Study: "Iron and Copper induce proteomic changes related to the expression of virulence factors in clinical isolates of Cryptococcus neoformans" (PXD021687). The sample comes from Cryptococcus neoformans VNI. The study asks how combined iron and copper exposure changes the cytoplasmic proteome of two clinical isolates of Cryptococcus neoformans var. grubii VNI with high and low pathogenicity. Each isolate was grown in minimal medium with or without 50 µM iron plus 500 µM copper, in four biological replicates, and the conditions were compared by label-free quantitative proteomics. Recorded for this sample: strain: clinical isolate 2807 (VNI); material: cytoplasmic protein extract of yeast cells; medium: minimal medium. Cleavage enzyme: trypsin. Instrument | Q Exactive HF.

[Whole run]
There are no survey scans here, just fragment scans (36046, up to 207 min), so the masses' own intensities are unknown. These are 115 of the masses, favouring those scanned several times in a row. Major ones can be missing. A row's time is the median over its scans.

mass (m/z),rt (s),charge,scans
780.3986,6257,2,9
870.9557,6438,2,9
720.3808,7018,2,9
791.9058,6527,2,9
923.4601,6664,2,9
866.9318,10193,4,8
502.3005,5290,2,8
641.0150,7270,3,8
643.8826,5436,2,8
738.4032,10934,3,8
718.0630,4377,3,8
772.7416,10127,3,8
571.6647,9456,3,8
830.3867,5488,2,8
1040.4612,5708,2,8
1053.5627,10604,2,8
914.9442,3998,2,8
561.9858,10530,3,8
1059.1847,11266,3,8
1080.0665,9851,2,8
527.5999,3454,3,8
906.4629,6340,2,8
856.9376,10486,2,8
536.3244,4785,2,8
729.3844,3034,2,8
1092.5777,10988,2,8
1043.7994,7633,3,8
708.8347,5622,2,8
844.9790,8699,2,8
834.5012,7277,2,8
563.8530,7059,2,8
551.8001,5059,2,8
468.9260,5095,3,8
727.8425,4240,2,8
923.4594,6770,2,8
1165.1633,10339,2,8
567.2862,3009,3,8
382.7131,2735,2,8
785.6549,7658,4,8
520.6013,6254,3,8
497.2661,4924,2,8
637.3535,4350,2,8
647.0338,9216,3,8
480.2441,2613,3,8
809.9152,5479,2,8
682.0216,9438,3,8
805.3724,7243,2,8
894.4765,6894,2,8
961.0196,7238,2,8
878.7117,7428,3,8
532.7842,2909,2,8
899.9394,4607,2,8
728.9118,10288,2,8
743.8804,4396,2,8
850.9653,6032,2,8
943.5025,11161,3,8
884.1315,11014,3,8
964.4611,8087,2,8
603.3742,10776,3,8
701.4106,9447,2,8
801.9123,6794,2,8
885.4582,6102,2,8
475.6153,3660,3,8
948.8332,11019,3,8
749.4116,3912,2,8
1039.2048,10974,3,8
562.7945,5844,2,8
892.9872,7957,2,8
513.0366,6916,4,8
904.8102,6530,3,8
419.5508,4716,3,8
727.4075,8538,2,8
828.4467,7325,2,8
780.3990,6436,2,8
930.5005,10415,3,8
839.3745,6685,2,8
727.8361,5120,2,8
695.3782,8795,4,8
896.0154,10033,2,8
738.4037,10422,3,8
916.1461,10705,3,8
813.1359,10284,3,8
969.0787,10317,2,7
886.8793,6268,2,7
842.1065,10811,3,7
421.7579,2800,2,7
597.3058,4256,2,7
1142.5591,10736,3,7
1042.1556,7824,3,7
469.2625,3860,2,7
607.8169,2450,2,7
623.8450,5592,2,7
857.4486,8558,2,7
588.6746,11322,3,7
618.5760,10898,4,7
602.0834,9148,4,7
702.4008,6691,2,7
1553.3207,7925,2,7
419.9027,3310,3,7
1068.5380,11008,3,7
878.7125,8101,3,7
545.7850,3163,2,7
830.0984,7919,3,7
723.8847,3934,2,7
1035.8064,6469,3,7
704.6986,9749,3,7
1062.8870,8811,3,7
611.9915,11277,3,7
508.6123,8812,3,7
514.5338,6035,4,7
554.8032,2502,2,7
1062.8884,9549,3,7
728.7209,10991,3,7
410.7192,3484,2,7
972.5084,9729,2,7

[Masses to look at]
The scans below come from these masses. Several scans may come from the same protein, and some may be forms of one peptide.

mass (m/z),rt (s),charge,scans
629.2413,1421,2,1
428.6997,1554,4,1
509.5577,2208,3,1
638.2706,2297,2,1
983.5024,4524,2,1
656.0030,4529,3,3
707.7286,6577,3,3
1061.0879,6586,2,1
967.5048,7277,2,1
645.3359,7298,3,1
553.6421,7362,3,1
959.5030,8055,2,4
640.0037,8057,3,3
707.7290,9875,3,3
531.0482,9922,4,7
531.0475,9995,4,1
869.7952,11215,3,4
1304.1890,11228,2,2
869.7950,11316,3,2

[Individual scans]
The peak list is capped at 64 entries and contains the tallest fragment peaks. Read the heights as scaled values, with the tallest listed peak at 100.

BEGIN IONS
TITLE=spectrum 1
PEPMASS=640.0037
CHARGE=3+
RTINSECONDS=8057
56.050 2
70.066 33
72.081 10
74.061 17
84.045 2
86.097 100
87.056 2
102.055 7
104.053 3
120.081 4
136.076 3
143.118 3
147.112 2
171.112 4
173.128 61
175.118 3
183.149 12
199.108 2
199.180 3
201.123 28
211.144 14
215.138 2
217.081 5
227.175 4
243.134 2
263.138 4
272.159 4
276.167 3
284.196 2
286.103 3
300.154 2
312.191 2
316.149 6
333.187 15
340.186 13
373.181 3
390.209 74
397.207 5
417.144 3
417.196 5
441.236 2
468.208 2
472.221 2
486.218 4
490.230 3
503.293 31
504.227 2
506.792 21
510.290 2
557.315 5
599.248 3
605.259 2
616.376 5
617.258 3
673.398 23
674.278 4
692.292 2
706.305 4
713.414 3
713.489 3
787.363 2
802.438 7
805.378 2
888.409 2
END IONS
Top hit: SIDTSMGLTPLEGLLGGTR (high)
Source protein: Probable acetate kinase (CNAG_06432, J9W3A6)
Fragment matches:
| m/z | ion |
|---|---|
| 70.07 | imm. P |
| 74.06 | imm. T |
| 84.05 | imm. E-H2O |
| 86.10 | imm. L/I |
| 102.06 | imm. E |
| 104.05 | imm. M |
| 143.12 | internal GL-CO |
| 171.11 | internal GL |
| 173.13 | a2 |
| 175.12 | y1 |
| 183.15 | internal PL-CO |
| 199.11 | internal TP |
| 199.18 | internal LL-CO |
| 201.12 | b2 |
| 211.14 | internal PL |
| 215.14 | internal LT |
| 217.08 | internal DT |
| 227.18 | internal LL |
| 243.13 | internal LE |
| 272.16 | internal GLT |
| 276.17 | y2 |
| 284.20 | internal GLL |
| 300.15 | internal LEG |
| 312.19 | internal LTP |
| 316.15 | b3 |
| 333.19 | y3 |
| 340.19 | internal PLE |
| 373.18 | y4-NH3 |
| 390.21 | y4 |
| 397.21 | internal PLEG |
| 417.20 | b4 |
| 441.24 | internal TPLE |
| 486.22 | b5-H2O |
| 503.29 | y5 |
| 504.23 | b5 |
| 506.79 | y10^2 |
| 510.29 | internal PLEGL |
| 557.32 | y11^2 |
| 616.38 | y6 |
| 617.26 | b6-H2O |
| 673.40 | y7 |
| 674.28 | b7-H2O |
| 692.29 | b7 |
| 787.36 | b8-H2O |
| 802.44 | y8 |
| 805.38 | b8 |
| 888.41 | b9-H2O |

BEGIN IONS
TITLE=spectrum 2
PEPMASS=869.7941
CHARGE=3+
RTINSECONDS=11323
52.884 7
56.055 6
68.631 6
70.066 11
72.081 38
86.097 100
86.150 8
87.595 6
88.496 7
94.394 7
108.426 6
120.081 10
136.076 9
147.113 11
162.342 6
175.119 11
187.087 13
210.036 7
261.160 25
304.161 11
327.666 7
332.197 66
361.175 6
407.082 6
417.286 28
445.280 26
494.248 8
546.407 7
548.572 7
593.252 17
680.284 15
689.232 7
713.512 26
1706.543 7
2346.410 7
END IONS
Top hit: LFAIPSFELLANLAVTNISSSDER (fairly high)
Source protein: Probable acetate kinase (CNAG_06432, J9W3A6)
Fragment matches:
| m/z | ion |
|---|---|
| 70.07 | imm. P |
| 72.08 | imm. V |
| 86.10 | imm. L/I |
| 120.08 | imm. F |
| 175.12 | y1 |
| 261.16 | b2 |
| 304.16 | y2 |
| 332.20 | b3 |
| 417.29 | a4 |
| 445.28 | b4 |
| 593.25 | y5 |
| 680.28 | y6 |

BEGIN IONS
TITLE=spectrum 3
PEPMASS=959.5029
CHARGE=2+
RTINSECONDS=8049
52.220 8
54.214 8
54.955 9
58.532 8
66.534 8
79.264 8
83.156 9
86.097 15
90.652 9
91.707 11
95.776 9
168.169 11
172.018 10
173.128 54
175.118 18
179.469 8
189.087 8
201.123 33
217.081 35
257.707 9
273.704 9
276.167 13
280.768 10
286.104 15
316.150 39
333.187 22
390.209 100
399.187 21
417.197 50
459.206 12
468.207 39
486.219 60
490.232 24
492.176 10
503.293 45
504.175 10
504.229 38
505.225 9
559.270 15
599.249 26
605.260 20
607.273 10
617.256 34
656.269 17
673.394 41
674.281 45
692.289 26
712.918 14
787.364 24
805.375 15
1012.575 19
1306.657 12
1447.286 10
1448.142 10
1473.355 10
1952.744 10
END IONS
Same neutral mass as scan 1, in a different charge state and at about the same time. Recurring here: scan 1's b7, b8, y1, y2, y3, y4, y5 and y7.
Top hit: SIDTSMGLTPLEGLLGGTR (high)
Source protein: Probable acetate kinase (CNAG_06432, J9W3A6)
Fragment matches:
| m/z | ion |
|---|---|
| 86.10 | imm. L/I |
| 173.13 | a2 |
| 175.12 | y1 |
| 189.09 | internal TS |
| 201.12 | b2 |
| 217.08 | internal DT |
| 276.17 | y2 |
| 316.15 | b3 |
| 333.19 | y3 |
| 390.21 | y4 |
| 399.19 | b4-H2O |
| 417.20 | b4 |
| 486.22 | b5-H2O |
| 503.29 | y5 |
| 504.23 | b5 |
| 617.26 | b6-H2O |
| 673.39 | y7 |
| 674.28 | b7-H2O |
| 692.29 | b7 |
| 787.36 | b8-H2O |
| 805.38 | b8 |
| 1012.58 | y10 |

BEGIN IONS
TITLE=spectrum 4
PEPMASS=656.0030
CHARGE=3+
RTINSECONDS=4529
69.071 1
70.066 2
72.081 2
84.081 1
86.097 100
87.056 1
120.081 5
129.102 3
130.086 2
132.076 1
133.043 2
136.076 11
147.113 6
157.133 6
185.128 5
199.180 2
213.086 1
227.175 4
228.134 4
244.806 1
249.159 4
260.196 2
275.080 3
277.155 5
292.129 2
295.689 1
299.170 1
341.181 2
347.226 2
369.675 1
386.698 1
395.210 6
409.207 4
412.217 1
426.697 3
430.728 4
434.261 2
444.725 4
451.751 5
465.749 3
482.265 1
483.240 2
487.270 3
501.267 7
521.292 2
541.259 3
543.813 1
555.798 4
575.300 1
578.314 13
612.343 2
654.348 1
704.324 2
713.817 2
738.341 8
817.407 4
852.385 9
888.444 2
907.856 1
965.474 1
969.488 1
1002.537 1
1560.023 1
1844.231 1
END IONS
Top hit: PDKAEYLLAINC(cam)GSSSIK (high)
Source protein: Probable acetate kinase (CNAG_06432, J9W3A6)
Fragment matches:
| m/z | ion |
|---|---|
| 70.07 | imm. P |
| 84.08 | imm. K-NH3 |
| 86.10 | imm. L/I |
| 87.06 | imm. N |
| 129.10 | y1-H2O |
| 130.09 | y1-NH3 |
| 133.04 | imm. C(cam) |
| 136.08 | imm. Y |
| 147.11 | y1 |
| 157.13 | internal LA-CO |
| 185.13 | internal LA |
| 199.18 | internal LL-CO |
| 213.09 | b2 |
| 227.18 | internal LL |
| 228.13 | internal IN |
| 249.16 | internal YL-CO |
| 260.20 | y2 |
| 275.08 | internal NC(cam) |
| 277.16 | internal YL |
| 299.17 | internal AIN |
| 341.18 | b3 |
| 347.23 | y3 |
| 369.68 | y7^2 |
| 409.21 | b7^2 |
| 412.22 | b4 |
| 426.70 | y8^2 |
| 434.26 | y4 |
| 465.75 | b8^2 |
| 483.24 | y9^2 |
| 501.27 | b9^2 |
| 521.29 | y5 |
| 541.26 | b5 |
| 575.30 | y11^2 |
| 578.31 | y6 |
| 704.32 | b6 |
| 738.34 | y7 |
| 817.41 | b7 |
| 852.39 | y8 |
| 965.47 | y9 |

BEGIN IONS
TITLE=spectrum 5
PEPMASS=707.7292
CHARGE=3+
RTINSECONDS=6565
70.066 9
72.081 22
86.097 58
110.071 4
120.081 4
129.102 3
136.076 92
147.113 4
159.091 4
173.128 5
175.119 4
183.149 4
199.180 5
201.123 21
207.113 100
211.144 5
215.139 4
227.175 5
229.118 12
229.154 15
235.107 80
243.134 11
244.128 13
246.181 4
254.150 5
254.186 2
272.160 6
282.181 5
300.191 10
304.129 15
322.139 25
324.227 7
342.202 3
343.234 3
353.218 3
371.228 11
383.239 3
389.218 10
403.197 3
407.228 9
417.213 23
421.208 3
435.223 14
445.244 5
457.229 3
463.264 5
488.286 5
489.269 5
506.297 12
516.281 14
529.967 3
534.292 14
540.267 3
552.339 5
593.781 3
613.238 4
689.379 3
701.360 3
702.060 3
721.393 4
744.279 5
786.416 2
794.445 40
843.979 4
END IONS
Top hit: YASLVPILLDHLTNSTHVK (high)
Source protein: Probable acetate kinase (CNAG_06432, J9W3A6)
Fragment matches:
| m/z | ion |
|---|---|
| 70.07 | imm. P |
| 72.08 | imm. V |
| 86.10 | imm. L/I |
| 110.07 | imm. H |
| 129.10 | y1-H2O |
| 136.08 | imm. Y |
| 147.11 | y1 |
| 173.13 | internal SL-CO |
| 183.15 | internal PI-CO |
| 199.18 | internal IL-CO |
| 201.12 | internal SL |
| 207.11 | a2 |
| 211.14 | internal PI |
| 215.14 | internal LT |
| 227.18 | internal IL |
| 229.12 | internal LD |
| 229.15 | y2-NH3 |
| 235.11 | b2 |
| 246.18 | y2 |
| 254.15 | internal ASL-H2O |
| 272.16 | internal ASL |
| 282.18 | internal SLV-H2O |
| 300.19 | internal SLV |
| 304.13 | b3-H2O |
| 322.14 | b3 |
| 324.23 | internal PIL |
| 342.20 | internal LLD |
| 371.23 | internal ASLV |
| 383.24 | y3 |
| 407.23 | a4 |
| 417.21 | b4-H2O |
| 435.22 | b4 |
| 506.30 | a5 |
| 516.28 | b5-H2O |
| 534.29 | b5 |
| 552.34 | internal PILLD |
| 689.38 | y12^2 |
| 786.42 | y7 |
| 794.45 | y14^2 |
| 843.98 | y15^2 |

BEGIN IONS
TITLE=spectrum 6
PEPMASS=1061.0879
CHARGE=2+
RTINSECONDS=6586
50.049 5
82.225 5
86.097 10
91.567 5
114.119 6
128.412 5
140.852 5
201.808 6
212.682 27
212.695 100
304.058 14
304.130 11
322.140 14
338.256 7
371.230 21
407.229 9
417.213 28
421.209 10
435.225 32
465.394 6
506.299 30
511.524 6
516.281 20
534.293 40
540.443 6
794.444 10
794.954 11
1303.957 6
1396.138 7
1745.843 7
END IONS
Same neutral mass as scan 5, in a different charge state and at about the same time. Recurring here: that scan's b3, b4, b5 and y14^2.
Top hit: YASLVPILLDHLTNSTHVK (low)
Source protein: Probable acetate kinase (CNAG_06432, J9W3A6), if the peptide is right
Fragment matches:
| m/z | ion |
|---|---|
| 86.10 | imm. L/I |
| 304.13 | b3-H2O |
| 322.14 | b3 |
| 371.23 | internal ASLV |
| 407.23 | a4 |
| 417.21 | b4-H2O |
| 435.23 | b4 |
| 506.30 | a5 |
| 516.28 | b5-H2O |
| 534.29 | b5 |
| 794.44 | y14^2 |

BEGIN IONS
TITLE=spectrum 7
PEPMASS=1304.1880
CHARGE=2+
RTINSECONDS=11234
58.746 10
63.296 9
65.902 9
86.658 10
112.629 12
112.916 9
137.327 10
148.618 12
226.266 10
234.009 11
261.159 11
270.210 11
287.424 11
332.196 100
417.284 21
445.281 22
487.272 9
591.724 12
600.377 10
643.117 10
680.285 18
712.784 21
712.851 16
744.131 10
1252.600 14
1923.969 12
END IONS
The same neutral mass as scan 2, in a different charge state. Shared peaks include that scan's b2, b3, b4 and y6.
Top hit: LFAIPSFELLANLAVTNISSSDER (low)
Source protein: Probable acetate kinase (CNAG_06432, J9W3A6), if the peptide is right
Fragment matches:
| m/z | ion |
|---|---|
| 261.16 | b2 |
| 332.20 | b3 |
| 417.28 | a4 |
| 445.28 | b4 |
| 680.29 | y6 |

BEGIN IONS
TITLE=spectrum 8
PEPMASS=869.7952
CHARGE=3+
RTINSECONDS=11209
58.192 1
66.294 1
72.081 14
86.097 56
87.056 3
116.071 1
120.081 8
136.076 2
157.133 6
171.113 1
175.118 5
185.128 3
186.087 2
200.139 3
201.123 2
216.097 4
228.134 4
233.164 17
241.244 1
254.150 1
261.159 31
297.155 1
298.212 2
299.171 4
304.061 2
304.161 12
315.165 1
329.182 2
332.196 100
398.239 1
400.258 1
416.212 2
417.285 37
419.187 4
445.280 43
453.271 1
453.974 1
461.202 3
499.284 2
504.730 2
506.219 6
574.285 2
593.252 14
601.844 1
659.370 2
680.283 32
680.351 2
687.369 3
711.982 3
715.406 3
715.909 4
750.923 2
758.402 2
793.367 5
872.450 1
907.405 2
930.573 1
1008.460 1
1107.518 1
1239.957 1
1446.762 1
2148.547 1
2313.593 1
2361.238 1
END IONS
The same precursor as scan 2, but 2 min earlier. The peaks in common include scan 2's b2, b3, b4, y1, y2, y5 and y6.
Top hit: LFAIPSFELLANLAVTNISSSDER (high)
Source protein: Probable acetate kinase (CNAG_06432, J9W3A6)
Fragment matches:
| m/z | ion |
|---|---|
| 72.08 | imm. V |
| 86.10 | imm. L/I |
| 87.06 | imm. N |
| 120.08 | imm. F |
| 157.13 | internal AI-CO |
| 171.11 | internal AV |
| 175.12 | y1 |
| 185.13 | internal AI |
| 186.09 | internal AN |
| 200.14 | internal NL-CO |
| 201.12 | internal VT |
| 216.10 | internal TN |
| 228.13 | internal NL |
| 233.16 | a2 |
| 261.16 | b2 |
| 297.16 | internal VTN-H2O |
| 298.21 | internal LLA |
| 299.17 | internal LAN |
| 304.16 | y2 |
| 315.17 | internal VTN |
| 329.18 | internal TNI |
| 332.20 | b3 |
| 398.24 | internal NLAV |
| 416.21 | internal TNIS |
| 417.29 | a4 |
| 419.19 | y3 |
| 445.28 | b4 |
| 461.20 | internal PSFE |
| 504.73 | y9^2 |
| 506.22 | y4 |
| 574.29 | internal PSFEL |
| 593.25 | y5 |
| 680.28 | y6 |
| 687.37 | internal PSFELL |
| 793.37 | y7 |
| 907.41 | y8 |
| 1008.46 | y9 |
| 1107.52 | y10 |

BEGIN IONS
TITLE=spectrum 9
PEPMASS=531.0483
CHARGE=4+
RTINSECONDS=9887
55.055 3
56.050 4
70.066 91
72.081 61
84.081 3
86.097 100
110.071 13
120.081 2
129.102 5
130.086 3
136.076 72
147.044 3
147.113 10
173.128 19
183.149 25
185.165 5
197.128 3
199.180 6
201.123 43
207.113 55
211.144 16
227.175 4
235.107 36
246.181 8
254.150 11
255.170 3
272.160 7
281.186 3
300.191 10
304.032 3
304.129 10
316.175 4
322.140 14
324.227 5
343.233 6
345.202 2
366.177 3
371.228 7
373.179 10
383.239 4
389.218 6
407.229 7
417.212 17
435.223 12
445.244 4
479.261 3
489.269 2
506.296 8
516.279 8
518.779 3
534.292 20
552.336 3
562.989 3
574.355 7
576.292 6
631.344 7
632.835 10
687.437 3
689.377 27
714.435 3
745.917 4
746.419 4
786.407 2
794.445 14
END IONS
The same neutral mass as scan 5, in a different charge state, but 55 min later. Shared peaks include scan 5's b4, b5, y1, y2, y3, y7, y12^2 and y14^2.
Top hit: YASLVPILLDHLTNSTHVK (high)
Source protein: Probable acetate kinase (CNAG_06432, J9W3A6)
Fragment matches:
| m/z | ion |
|---|---|
| 70.07 | imm. P |
| 72.08 | imm. V |
| 84.08 | imm. K-NH3 |
| 86.10 | imm. L/I |
| 110.07 | imm. H |
| 129.10 | y1-H2O |
| 130.09 | y1-NH3 |
| 136.08 | imm. Y |
| 147.11 | y1 |
| 173.13 | internal SL-CO |
| 183.15 | internal PI-CO |
| 197.13 | internal VP |
| 199.18 | internal IL-CO |
| 201.12 | internal SL |
| 207.11 | a2 |
| 211.14 | internal PI |
| 227.18 | internal IL |
| 235.11 | b2 |
| 246.18 | y2 |
| 254.15 | internal ASL-H2O |
| 272.16 | internal ASL |
| 300.19 | internal SLV |
| 304.13 | b3-H2O |
| 322.14 | b3 |
| 324.23 | internal PIL |
| 366.18 | internal LDH |
| 371.23 | internal ASLV |
| 383.24 | y3 |
| 407.23 | a4 |
| 417.21 | b4-H2O |
| 435.22 | b4 |
| 479.26 | internal LLDH |
| 506.30 | a5 |
| 516.28 | b5-H2O |
| 518.78 | y9^2 |
| 534.29 | b5 |
| 552.34 | internal PILLD |
| 562.99 | y15^3 |
| 576.29 | y10^2 |
| 631.34 | b6 |
| 632.84 | y11^2 |
| 689.38 | y12^2 |
| 745.92 | y13^2 |
| 746.42 | y13^2 isotope |
| 786.41 | y7 |
| 794.45 | y14^2 |

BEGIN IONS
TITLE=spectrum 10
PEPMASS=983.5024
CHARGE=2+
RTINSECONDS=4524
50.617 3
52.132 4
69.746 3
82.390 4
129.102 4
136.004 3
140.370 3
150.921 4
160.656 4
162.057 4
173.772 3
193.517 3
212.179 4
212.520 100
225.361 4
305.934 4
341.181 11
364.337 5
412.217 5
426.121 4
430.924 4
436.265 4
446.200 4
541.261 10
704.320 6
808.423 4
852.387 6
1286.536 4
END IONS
Same neutral mass as scan 4, at another charge and at about the same time. Recurring here: scan 4's b3, b4, b5, b6 and y8.
Top hit: PDKAEYLLAINC(cam)GSSSIK (fairly high)
Source protein: Probable acetate kinase (CNAG_06432, J9W3A6)
Fragment matches:
| m/z | ion |
|---|---|
| 129.10 | y1-H2O |
| 341.18 | b3 |
| 412.22 | b4 |
| 541.26 | b5 |
| 704.32 | b6 |
| 852.39 | y8 |

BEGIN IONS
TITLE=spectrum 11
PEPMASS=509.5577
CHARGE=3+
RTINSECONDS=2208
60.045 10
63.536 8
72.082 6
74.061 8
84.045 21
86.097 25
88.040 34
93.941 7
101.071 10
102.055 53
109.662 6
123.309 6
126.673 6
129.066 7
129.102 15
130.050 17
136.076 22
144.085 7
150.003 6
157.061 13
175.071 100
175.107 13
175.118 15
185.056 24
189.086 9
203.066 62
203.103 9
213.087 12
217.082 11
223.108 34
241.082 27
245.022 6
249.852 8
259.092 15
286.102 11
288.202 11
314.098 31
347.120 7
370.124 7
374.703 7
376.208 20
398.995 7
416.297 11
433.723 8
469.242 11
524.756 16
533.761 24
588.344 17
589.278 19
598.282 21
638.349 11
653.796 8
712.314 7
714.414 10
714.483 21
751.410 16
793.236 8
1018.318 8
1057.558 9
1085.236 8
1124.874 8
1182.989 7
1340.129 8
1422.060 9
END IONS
Top hit: DSEEEADYGDKIR (high)
Source protein: Probable acetate kinase (CNAG_06432, J9W3A6)
Fragment matches:
| m/z | ion |
|---|---|
| 60.05 | imm. S |
| 84.05 | imm. E-H2O |
| 86.10 | imm. L/I |
| 88.04 | a1 |
| 102.06 | imm. E |
| 136.08 | imm. Y |
| 175.07 | a2 |
| 175.12 | y1 |
| 185.06 | b2-H2O |
| 189.09 | internal SE-CO |
| 203.07 | b2 |
| 217.08 | internal SE |
| 241.08 | internal EE-H2O |
| 259.09 | internal EE |
| 288.20 | y2 |
| 314.10 | b3-H2O |
| 376.21 | y6^2 |
| 416.30 | y3 |
| 433.72 | y7^2 |
| 469.24 | y8^2 |
| 524.76 | y9-H2O^2 |
| 533.76 | y9^2 |
| 588.34 | y5 |
| 589.28 | y10-H2O^2 |
| 598.28 | y10^2 |
| 653.80 | y11-H2O^2 |
| 751.41 | y6 |

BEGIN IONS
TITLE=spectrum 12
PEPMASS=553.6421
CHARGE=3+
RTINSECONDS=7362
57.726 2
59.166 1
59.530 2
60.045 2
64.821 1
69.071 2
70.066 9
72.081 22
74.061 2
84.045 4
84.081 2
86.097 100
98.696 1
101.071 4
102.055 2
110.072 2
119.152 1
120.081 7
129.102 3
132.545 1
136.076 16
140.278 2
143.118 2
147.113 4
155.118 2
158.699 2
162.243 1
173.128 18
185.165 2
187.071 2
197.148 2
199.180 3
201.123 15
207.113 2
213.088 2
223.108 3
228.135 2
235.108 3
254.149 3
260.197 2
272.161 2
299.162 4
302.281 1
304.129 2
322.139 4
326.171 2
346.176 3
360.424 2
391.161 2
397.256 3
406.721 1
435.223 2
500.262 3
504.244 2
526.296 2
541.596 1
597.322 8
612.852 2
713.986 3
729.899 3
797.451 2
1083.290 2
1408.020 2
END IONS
Top hit: LSYASIVQSLAEHLK (high)
Source protein: Probable acetate kinase (CNAG_06432, J9W3A6)
Fragment matches:
| m/z | ion |
|---|---|
| 60.05 | imm. S |
| 72.08 | imm. V |
| 74.06 | y1^2 |
| 84.05 | imm. E-H2O |
| 84.08 | imm. K-NH3 |
| 86.10 | imm. L/I |
| 101.07 | imm. Q |
| 102.06 | imm. E |
| 110.07 | imm. H |
| 129.10 | y1-H2O |
| 136.08 | imm. Y |
| 147.11 | y1 |
| 173.13 | a2 |
| 201.12 | b2 |
| 207.11 | internal YA-CO |
| 228.14 | internal VQ |
| 235.11 | internal YA |
| 254.15 | internal ASI-H2O |
| 260.20 | y2 |
| 272.16 | internal ASI |
| 304.13 | internal SYA-H2O |
| 322.14 | internal SYA |
| 346.18 | b3-H2O |
| 397.26 | y3 |
| 435.22 | b4 |
| 504.24 | b5-H2O |
| 526.30 | y4 |
| 612.85 | y11^2 |
| 729.90 | y13^2 |
| 797.45 | y7 |

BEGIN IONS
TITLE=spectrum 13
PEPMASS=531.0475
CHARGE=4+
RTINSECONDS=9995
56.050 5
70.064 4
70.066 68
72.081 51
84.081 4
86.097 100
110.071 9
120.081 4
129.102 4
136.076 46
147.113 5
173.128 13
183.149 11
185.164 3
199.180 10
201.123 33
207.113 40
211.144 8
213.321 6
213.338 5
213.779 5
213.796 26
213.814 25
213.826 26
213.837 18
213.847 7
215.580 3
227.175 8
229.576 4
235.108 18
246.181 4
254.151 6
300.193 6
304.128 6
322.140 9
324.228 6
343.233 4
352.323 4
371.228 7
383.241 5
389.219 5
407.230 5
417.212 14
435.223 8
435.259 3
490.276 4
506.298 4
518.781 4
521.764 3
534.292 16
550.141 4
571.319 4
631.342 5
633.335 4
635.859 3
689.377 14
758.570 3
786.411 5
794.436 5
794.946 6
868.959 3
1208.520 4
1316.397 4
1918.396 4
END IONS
The same precursor as scan 9, but 2 min later. Shared peaks include scan 9's b5, b6, y1, y2, y3, y7, y9^2 and y12^2.
Top hit: YASLVPILLDHLTNSTHVK (high)
Source protein: Probable acetate kinase (CNAG_06432, J9W3A6)
Fragment matches:
| m/z | ion |
|---|---|
| 70.07 | imm. P |
| 72.08 | imm. V |
| 84.08 | imm. K-NH3 |
| 86.10 | imm. L/I |
| 110.07 | imm. H |
| 129.10 | y1-H2O |
| 136.08 | imm. Y |
| 147.11 | y1 |
| 173.13 | internal SL-CO |
| 183.15 | internal PI-CO |
| 199.18 | internal IL-CO |
| 201.12 | internal SL |
| 207.11 | a2 |
| 211.14 | internal PI |
| 227.18 | internal IL |
| 235.11 | b2 |
| 246.18 | y2 |
| 300.19 | internal SLV |
| 304.13 | b3-H2O |
| 322.14 | b3 |
| 324.23 | internal PIL |
| 371.23 | internal ASLV |
| 383.24 | y3 |
| 407.23 | a4 |
| 417.21 | b4-H2O |
| 435.22 | b4 |
| 506.30 | a5 |
| 518.78 | y9^2 |
| 534.29 | b5 |
| 571.32 | y5 |
| 631.34 | b6 |
| 689.38 | y12^2 |
| 786.41 | y7 |

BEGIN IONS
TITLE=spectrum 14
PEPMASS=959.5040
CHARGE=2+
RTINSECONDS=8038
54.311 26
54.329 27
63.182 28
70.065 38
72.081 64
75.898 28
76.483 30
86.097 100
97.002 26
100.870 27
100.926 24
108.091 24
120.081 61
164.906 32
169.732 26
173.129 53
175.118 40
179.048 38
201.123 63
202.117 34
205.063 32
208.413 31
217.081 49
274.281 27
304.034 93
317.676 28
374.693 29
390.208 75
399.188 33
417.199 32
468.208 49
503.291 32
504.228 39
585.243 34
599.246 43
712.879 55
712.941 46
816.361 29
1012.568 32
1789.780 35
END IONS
Same precursor as scan 3 and at about the same time. Shared peaks include scan 3's b2, b4, b5, y1, y4, y5 and y10.
Top hit: SIDTSMGLTPLEGLLGGTR (fairly high)
Source protein: Probable acetate kinase (CNAG_06432, J9W3A6)
Fragment matches:
| m/z | ion |
|---|---|
| 70.07 | imm. P |
| 86.10 | imm. L/I |
| 173.13 | a2 |
| 175.12 | y1 |
| 201.12 | b2 |
| 390.21 | y4 |
| 399.19 | b4-H2O |
| 417.20 | b4 |
| 503.29 | y5 |
| 504.23 | b5 |
| 1012.57 | y10 |

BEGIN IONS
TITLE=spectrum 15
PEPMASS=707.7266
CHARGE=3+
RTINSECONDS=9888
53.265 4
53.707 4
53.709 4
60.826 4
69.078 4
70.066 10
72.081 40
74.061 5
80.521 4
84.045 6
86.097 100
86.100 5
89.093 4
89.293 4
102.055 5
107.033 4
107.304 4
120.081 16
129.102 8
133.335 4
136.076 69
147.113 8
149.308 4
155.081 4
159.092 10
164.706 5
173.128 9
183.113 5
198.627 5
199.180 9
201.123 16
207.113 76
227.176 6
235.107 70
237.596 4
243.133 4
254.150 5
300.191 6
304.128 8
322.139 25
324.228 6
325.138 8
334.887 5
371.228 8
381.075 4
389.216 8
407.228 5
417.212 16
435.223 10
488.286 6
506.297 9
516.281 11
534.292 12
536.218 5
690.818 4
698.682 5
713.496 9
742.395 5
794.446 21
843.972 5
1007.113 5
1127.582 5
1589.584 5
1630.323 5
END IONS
Same neutral mass as scan 13, at another charge, but 2 min earlier. Recurring here: that scan's b2, b3, b4, b5 and y1.
Top hit: YASLVPILLDHLTNSTHVK (fairly high)
Source protein: Probable acetate kinase (CNAG_06432, J9W3A6)
Fragment matches:
| m/z | ion |
|---|---|
| 70.07 | imm. P |
| 72.08 | imm. V |
| 74.06 | y1^2 |
| 86.10 | imm. L/I |
| 129.10 | y1-H2O |
| 136.08 | imm. Y |
| 147.11 | y1 |
| 173.13 | internal SL-CO |
| 183.11 | internal SL-H2O |
| 199.18 | internal IL-CO |
| 201.12 | internal SL |
| 207.11 | a2 |
| 227.18 | internal IL |
| 235.11 | b2 |
| 300.19 | internal SLV |
| 304.13 | b3-H2O |
| 322.14 | b3 |
| 324.23 | internal PIL |
| 371.23 | internal ASLV |
| 407.23 | a4 |
| 417.21 | b4-H2O |
| 435.22 | b4 |
| 506.30 | a5 |
| 516.28 | b5-H2O |
| 534.29 | b5 |
| 794.45 | y14^2 |
| 843.97 | y15^2 |

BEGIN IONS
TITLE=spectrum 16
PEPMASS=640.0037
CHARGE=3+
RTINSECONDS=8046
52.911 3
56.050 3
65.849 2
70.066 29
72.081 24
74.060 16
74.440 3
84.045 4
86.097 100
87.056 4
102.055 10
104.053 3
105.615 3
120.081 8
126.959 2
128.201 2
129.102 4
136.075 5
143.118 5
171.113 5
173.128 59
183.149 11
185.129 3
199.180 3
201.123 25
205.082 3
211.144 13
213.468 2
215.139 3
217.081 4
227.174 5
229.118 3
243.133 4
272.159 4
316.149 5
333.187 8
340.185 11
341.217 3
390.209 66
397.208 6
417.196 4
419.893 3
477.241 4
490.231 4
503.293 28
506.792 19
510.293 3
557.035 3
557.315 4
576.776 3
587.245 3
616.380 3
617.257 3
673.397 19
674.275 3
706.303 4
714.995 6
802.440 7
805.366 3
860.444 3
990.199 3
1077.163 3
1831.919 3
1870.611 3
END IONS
The same precursor as scan 1 and at about the same time. Shared peaks include that scan's y3, y4, y5, y6, y7, y8, y10^2 and y11^2.
Top hit: SIDTSMGLTPLEGLLGGTR (high)
Source protein: Probable acetate kinase (CNAG_06432, J9W3A6)
Fragment matches:
| m/z | ion |
|---|---|
| 70.07 | imm. P |
| 74.06 | imm. T |
| 84.05 | imm. E-H2O |
| 86.10 | imm. L/I |
| 102.06 | imm. E |
| 104.05 | imm. M |
| 143.12 | internal GL-CO |
| 171.11 | internal GL |
| 173.13 | a2 |
| 183.15 | internal PL-CO |
| 199.18 | internal LL-CO |
| 201.12 | b2 |
| 211.14 | internal PL |
| 215.14 | internal LT |
| 217.08 | internal DT |
| 227.17 | internal LL |
| 229.12 | internal ID |
| 243.13 | internal LE |
| 272.16 | internal GLT |
| 316.15 | b3 |
| 333.19 | y3 |
| 340.19 | internal PLE |
| 341.22 | internal GLLG |
| 390.21 | y4 |
| 397.21 | internal PLEG |
| 417.20 | b4 |
| 503.29 | y5 |
| 506.79 | y10^2 |
| 510.29 | internal PLEGL |
| 557.32 | y11^2 |
| 616.38 | y6 |
| 617.26 | b6-H2O |
| 673.40 | y7 |
| 674.28 | b7-H2O |
| 802.44 | y8 |
| 805.37 | b8 |

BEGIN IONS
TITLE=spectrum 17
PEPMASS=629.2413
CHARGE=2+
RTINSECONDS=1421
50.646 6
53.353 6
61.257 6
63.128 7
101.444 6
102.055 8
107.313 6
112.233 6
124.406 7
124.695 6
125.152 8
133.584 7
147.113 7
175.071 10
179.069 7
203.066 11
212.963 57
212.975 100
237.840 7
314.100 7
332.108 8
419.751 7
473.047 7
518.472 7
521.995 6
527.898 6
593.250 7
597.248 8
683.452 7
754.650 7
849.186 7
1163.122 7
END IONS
Top hit: DSEEEADYGDK (fairly high)
Source protein: Probable acetate kinase (CNAG_06432, J9W3A6)
Fragment matches:
| m/z | ion |
|---|---|
| 102.06 | imm. E |
| 147.11 | y1 |
| 175.07 | a2 |
| 203.07 | b2 |
| 314.10 | b3-H2O |
| 332.11 | b3 |
| 597.25 | y5 |

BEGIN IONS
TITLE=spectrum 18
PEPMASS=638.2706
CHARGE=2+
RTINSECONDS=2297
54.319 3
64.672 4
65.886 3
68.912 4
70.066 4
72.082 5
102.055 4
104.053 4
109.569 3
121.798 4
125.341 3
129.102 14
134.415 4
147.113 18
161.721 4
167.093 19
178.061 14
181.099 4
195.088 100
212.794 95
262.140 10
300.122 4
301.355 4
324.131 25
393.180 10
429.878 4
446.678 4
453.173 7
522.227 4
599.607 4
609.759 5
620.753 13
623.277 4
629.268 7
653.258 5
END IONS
Top hit: GHEEGLMEMDK (high)
Source protein: Probable acetate kinase (CNAG_06432, J9W3A6)
Fragment matches:
| m/z | ion |
|---|---|
| 102.06 | imm. E |
| 104.05 | imm. M |
| 129.10 | y1-H2O |
| 147.11 | y1 |
| 167.09 | a2 |
| 195.09 | b2 |
| 262.14 | y2 |
| 324.13 | b3 |
| 393.18 | y3 |
| 453.17 | b4 |
| 522.23 | y4 |
| 609.76 | y10^2 |
| 623.28 | b6 |
| 629.27 | precursor-H2O^2 |
| 653.26 | y5 |

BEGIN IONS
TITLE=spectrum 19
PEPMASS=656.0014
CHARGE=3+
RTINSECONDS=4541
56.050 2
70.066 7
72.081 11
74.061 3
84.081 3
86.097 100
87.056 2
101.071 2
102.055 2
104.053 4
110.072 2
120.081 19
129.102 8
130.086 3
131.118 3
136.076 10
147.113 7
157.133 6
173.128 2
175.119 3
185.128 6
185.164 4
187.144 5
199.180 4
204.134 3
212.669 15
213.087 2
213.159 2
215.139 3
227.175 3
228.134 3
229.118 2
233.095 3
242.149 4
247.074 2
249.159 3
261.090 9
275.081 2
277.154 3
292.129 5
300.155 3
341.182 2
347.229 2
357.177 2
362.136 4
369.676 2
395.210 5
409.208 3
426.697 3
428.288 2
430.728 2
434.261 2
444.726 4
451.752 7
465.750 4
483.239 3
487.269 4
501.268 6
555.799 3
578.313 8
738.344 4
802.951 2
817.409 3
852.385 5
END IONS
Same precursor as scan 4 and at about the same time. Shared peaks include that scan's y3, y4, y6, y7, y7^2, y8, y8^2 and y9^2.
Top hit: PDKAEYLLAINC(cam)GSSSIK (high)
Source protein: Probable acetate kinase (CNAG_06432, J9W3A6)
Fragment matches:
| m/z | ion |
|---|---|
| 70.07 | imm. P |
| 74.06 | y1^2 |
| 84.08 | imm. K-NH3 |
| 86.10 | imm. L/I |
| 87.06 | imm. N |
| 102.06 | imm. E |
| 129.10 | y1-H2O |
| 130.09 | y1-NH3 |
| 136.08 | imm. Y |
| 147.11 | y1 |
| 157.13 | internal LA-CO |
| 185.13 | internal LA |
| 199.18 | internal LL-CO |
| 213.09 | b2 |
| 227.18 | internal LL |
| 228.13 | internal IN |
| 249.16 | internal YL-CO |
| 275.08 | internal NC(cam) |
| 277.15 | internal YL |
| 341.18 | b3 |
| 347.23 | y3 |
| 369.68 | y7^2 |
| 409.21 | b7^2 |
| 426.70 | y8^2 |
| 434.26 | y4 |
| 465.75 | b8^2 |
| 483.24 | y9^2 |
| 501.27 | b9^2 |
| 578.31 | y6 |
| 738.34 | y7 |
| 817.41 | b7 |
| 852.39 | y8 |

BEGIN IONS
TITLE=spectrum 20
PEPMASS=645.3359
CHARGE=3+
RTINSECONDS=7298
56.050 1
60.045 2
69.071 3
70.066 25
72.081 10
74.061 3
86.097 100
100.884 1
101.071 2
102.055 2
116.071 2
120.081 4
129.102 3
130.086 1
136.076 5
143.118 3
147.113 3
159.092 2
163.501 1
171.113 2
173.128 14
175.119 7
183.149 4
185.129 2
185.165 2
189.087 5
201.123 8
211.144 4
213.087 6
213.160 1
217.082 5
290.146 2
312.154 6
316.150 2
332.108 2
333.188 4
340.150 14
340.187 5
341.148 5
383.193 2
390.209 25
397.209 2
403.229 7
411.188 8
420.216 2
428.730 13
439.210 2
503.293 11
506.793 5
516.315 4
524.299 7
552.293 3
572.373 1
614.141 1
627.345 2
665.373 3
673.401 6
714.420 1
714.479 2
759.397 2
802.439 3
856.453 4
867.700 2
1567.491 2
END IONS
Compared with scan 14, this peptide measures about 15.99 Da heavier. The peaks in common include scan 14's b2, y1, y4 and y5.
Top hit: SIDTSM(ox)GLTPLEGLLGGTR (high)
Source protein: Probable acetate kinase (CNAG_06432, J9W3A6)
Fragment matches:
| m/z | ion |
|---|---|
| 60.05 | a1 |
| 70.07 | imm. P |
| 74.06 | imm. T |
| 86.10 | imm. L/I |
| 102.06 | imm. E |
| 143.12 | internal GL-CO |
| 171.11 | internal GL |
| 173.13 | a2 |
| 175.12 | y1 |
| 183.15 | internal PL-CO |
| 189.09 | internal TS |
| 201.12 | b2 |
| 211.14 | internal PL |
| 217.08 | internal DT |
| 316.15 | b3 |
| 333.19 | y3 |
| 340.19 | internal PLE |
| 390.21 | y4 |
| 397.21 | internal PLEG |
| 503.29 | y5 |
| 506.79 | y10^2 |
| 673.40 | y7 |
| 759.40 | y15^2 |
| 802.44 | y8 |

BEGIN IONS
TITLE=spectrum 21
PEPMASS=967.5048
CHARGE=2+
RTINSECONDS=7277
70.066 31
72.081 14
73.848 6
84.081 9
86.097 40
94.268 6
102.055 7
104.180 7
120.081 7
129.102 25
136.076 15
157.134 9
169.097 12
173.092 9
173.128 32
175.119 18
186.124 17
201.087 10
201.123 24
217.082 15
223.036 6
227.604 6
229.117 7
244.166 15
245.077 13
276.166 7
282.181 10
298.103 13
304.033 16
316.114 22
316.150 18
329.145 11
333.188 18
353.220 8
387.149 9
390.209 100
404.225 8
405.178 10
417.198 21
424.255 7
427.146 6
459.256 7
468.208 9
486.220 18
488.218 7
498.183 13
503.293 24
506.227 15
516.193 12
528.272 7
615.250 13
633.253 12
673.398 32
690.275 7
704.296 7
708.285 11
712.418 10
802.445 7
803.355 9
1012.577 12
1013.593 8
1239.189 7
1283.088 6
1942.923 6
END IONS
Same neutral mass as scan 20, in a different charge state and at about the same time. Recurring here: scan 20's b2, b3, y1, y3, y4, y5, y7 and y8.
Top hit: SIDTSM(ox)GLTPLEGLLGGTR (fairly high)
Source protein: Probable acetate kinase (CNAG_06432, J9W3A6)
Fragment matches:
| m/z | ion |
|---|---|
| 70.07 | imm. P |
| 86.10 | imm. L/I |
| 102.06 | imm. E |
| 173.13 | a2 |
| 175.12 | y1 |
| 201.12 | b2 |
| 217.08 | internal DT |
| 229.12 | internal ID |
| 276.17 | y2 |
| 316.15 | b3 |
| 333.19 | y3 |
| 390.21 | y4 |
| 405.18 | internal SM(ox)GL |
| 417.20 | b4 |
| 486.22 | b5-H2O |
| 503.29 | y5 |
| 633.25 | b6-H2O |
| 673.40 | y7 |
| 690.28 | b7-H2O |
| 708.29 | b7 |
| 802.45 | y8 |
| 803.36 | b8-H2O |
| 1012.58 | y10 |

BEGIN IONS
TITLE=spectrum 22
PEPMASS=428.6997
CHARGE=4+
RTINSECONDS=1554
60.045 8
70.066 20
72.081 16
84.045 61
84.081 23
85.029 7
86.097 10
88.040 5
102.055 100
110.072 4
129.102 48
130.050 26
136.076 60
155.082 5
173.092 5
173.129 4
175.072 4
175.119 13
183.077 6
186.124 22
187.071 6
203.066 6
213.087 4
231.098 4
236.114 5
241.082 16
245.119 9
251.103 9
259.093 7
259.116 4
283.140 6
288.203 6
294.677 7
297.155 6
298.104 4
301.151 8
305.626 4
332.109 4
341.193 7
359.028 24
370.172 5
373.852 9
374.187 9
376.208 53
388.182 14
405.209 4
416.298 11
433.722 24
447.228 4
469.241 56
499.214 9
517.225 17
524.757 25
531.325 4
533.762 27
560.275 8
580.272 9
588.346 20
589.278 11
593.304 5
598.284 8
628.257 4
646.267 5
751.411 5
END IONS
Against scan 11, the neutral mass is about 185.12 Da heavier. Shared peaks include that scan's y3, y5, y6, y6^2, y7^2, y8^2, y9^2 and y10^2. Shifted by that mass: that scan's b2 to 388.18 (b4 here).
Top hit: GKDSEEEADYGDKIR (high)
Source protein: Probable acetate kinase (CNAG_06432, J9W3A6)
Fragment matches:
| m/z | ion |
|---|---|
| 60.05 | imm. S |
| 84.05 | imm. E-H2O |
| 84.08 | imm. K-NH3 |
| 86.10 | imm. L/I |
| 88.04 | imm. D |
| 102.06 | imm. E |
| 136.08 | imm. Y |
| 175.07 | internal DS-CO |
| 175.12 | y1 |
| 186.12 | b2 |
| 187.07 | internal AD |
| 203.07 | internal DS |
| 231.10 | internal EE-CO |
| 241.08 | internal EE-H2O |
| 259.09 | internal EE |
| 259.12 | b5^2 |
| 283.14 | b3-H2O |
| 288.20 | y2 |
| 294.68 | y5^2 |
| 301.15 | b3 |
| 332.11 | internal DSE |
| 370.17 | b4-H2O |
| 376.21 | y6^2 |
| 388.18 | b4 |
| 416.30 | y3 |
| 433.72 | y7^2 |
| 469.24 | y8^2 |
| 499.21 | b5-H2O |
| 517.23 | b5 |
| 524.76 | y9-H2O^2 |
| 531.33 | y4 |
| 533.76 | y9^2 |
| 588.35 | y5 |
| 589.28 | y10-H2O^2 |
| 598.28 | y10^2 |
| 628.26 | b6-H2O |
| 646.27 | b6 |
| 751.41 | y6 |

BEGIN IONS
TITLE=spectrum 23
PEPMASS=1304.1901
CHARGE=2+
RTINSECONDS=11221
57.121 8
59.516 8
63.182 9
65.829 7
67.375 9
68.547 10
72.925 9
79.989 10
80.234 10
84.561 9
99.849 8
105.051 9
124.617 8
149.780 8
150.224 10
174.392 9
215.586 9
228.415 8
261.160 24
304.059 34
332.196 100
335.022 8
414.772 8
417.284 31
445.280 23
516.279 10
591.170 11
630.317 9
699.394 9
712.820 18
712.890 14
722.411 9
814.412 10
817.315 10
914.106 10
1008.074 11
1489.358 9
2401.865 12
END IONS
Same neutral mass as scan 8, at another charge and at about the same time. Recurring here: scan 8's b2, b3 and b4.
Top hit: LFAIPSFELLANLAVTNISSSDER (low)
Source protein: Probable acetate kinase (CNAG_06432, J9W3A6), if the peptide is right
Fragment matches:
| m/z | ion |
|---|---|
| 261.16 | b2 |
| 332.20 | b3 |
| 417.28 | a4 |
| 445.28 | b4 |

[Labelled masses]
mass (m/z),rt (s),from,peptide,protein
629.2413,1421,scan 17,DSEEEADYGDK,Probable acetate kinase (J9W3A6)
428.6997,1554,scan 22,GKDSEEEADYGDKIR,Probable acetate kinase (J9W3A6)
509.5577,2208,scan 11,DSEEEADYGDKIR,Probable acetate kinase (J9W3A6)
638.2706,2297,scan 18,GHEEGLMEMDK,Probable acetate kinase (J9W3A6)
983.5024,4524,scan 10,PDKAEYLLAINC(cam)GSSSIK,Probable acetate kinase (J9W3A6)
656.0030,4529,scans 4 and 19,PDKAEYLLAINC(cam)GSSSIK,Probable acetate kinase (J9W3A6)
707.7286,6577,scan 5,YASLVPILLDHLTNSTHVK,Probable acetate kinase (J9W3A6)
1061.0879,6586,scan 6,YASLVPILLDHLTNSTHVK (uncertain),"Probable acetate kinase (J9W3A6), if the peptide is right"
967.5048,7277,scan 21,SIDTSM(ox)GLTPLEGLLGGTR,Probable acetate kinase (J9W3A6)
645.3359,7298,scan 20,SIDTSM(ox)GLTPLEGLLGGTR,Probable acetate kinase (J9W3A6)
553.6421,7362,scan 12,LSYASIVQSLAEHLK,Probable acetate kinase (J9W3A6)
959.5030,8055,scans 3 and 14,SIDTSMGLTPLEGLLGGTR,Probable acetate kinase (J9W3A6)
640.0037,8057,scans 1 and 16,SIDTSMGLTPLEGLLGGTR,Probable acetate kinase (J9W3A6)
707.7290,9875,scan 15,YASLVPILLDHLTNSTHVK,Probable acetate kinase (J9W3A6)
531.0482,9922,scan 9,YASLVPILLDHLTNSTHVK,Probable acetate kinase (J9W3A6)
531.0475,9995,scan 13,YASLVPILLDHLTNSTHVK,Probable acetate kinase (J9W3A6)
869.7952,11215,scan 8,LFAIPSFELLANLAVTNISSSDER,Probable acetate kinase (J9W3A6)
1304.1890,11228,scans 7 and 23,LFAIPSFELLANLAVTNISSSDER (uncertain),"Probable acetate kinase (J9W3A6), if the peptide is right"
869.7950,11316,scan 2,LFAIPSFELLANLAVTNISSSDER,Probable acetate kinase (J9W3A6)

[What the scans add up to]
- Scans 1, 2, 3, 4, 5, 8, 9, 10, 11, 12, 13, 14, 15, 16, 17, 18, 19, 20, 21 and 22: 9 peptides of Probable acetate kinase (CNAG_06432, J9W3A6). These scans cover residues 2-19, 22-45, 57-90, 116-126, 194-208 and 235-253 of its 430 residues. Scans 6, 7 and 23 may belong here too.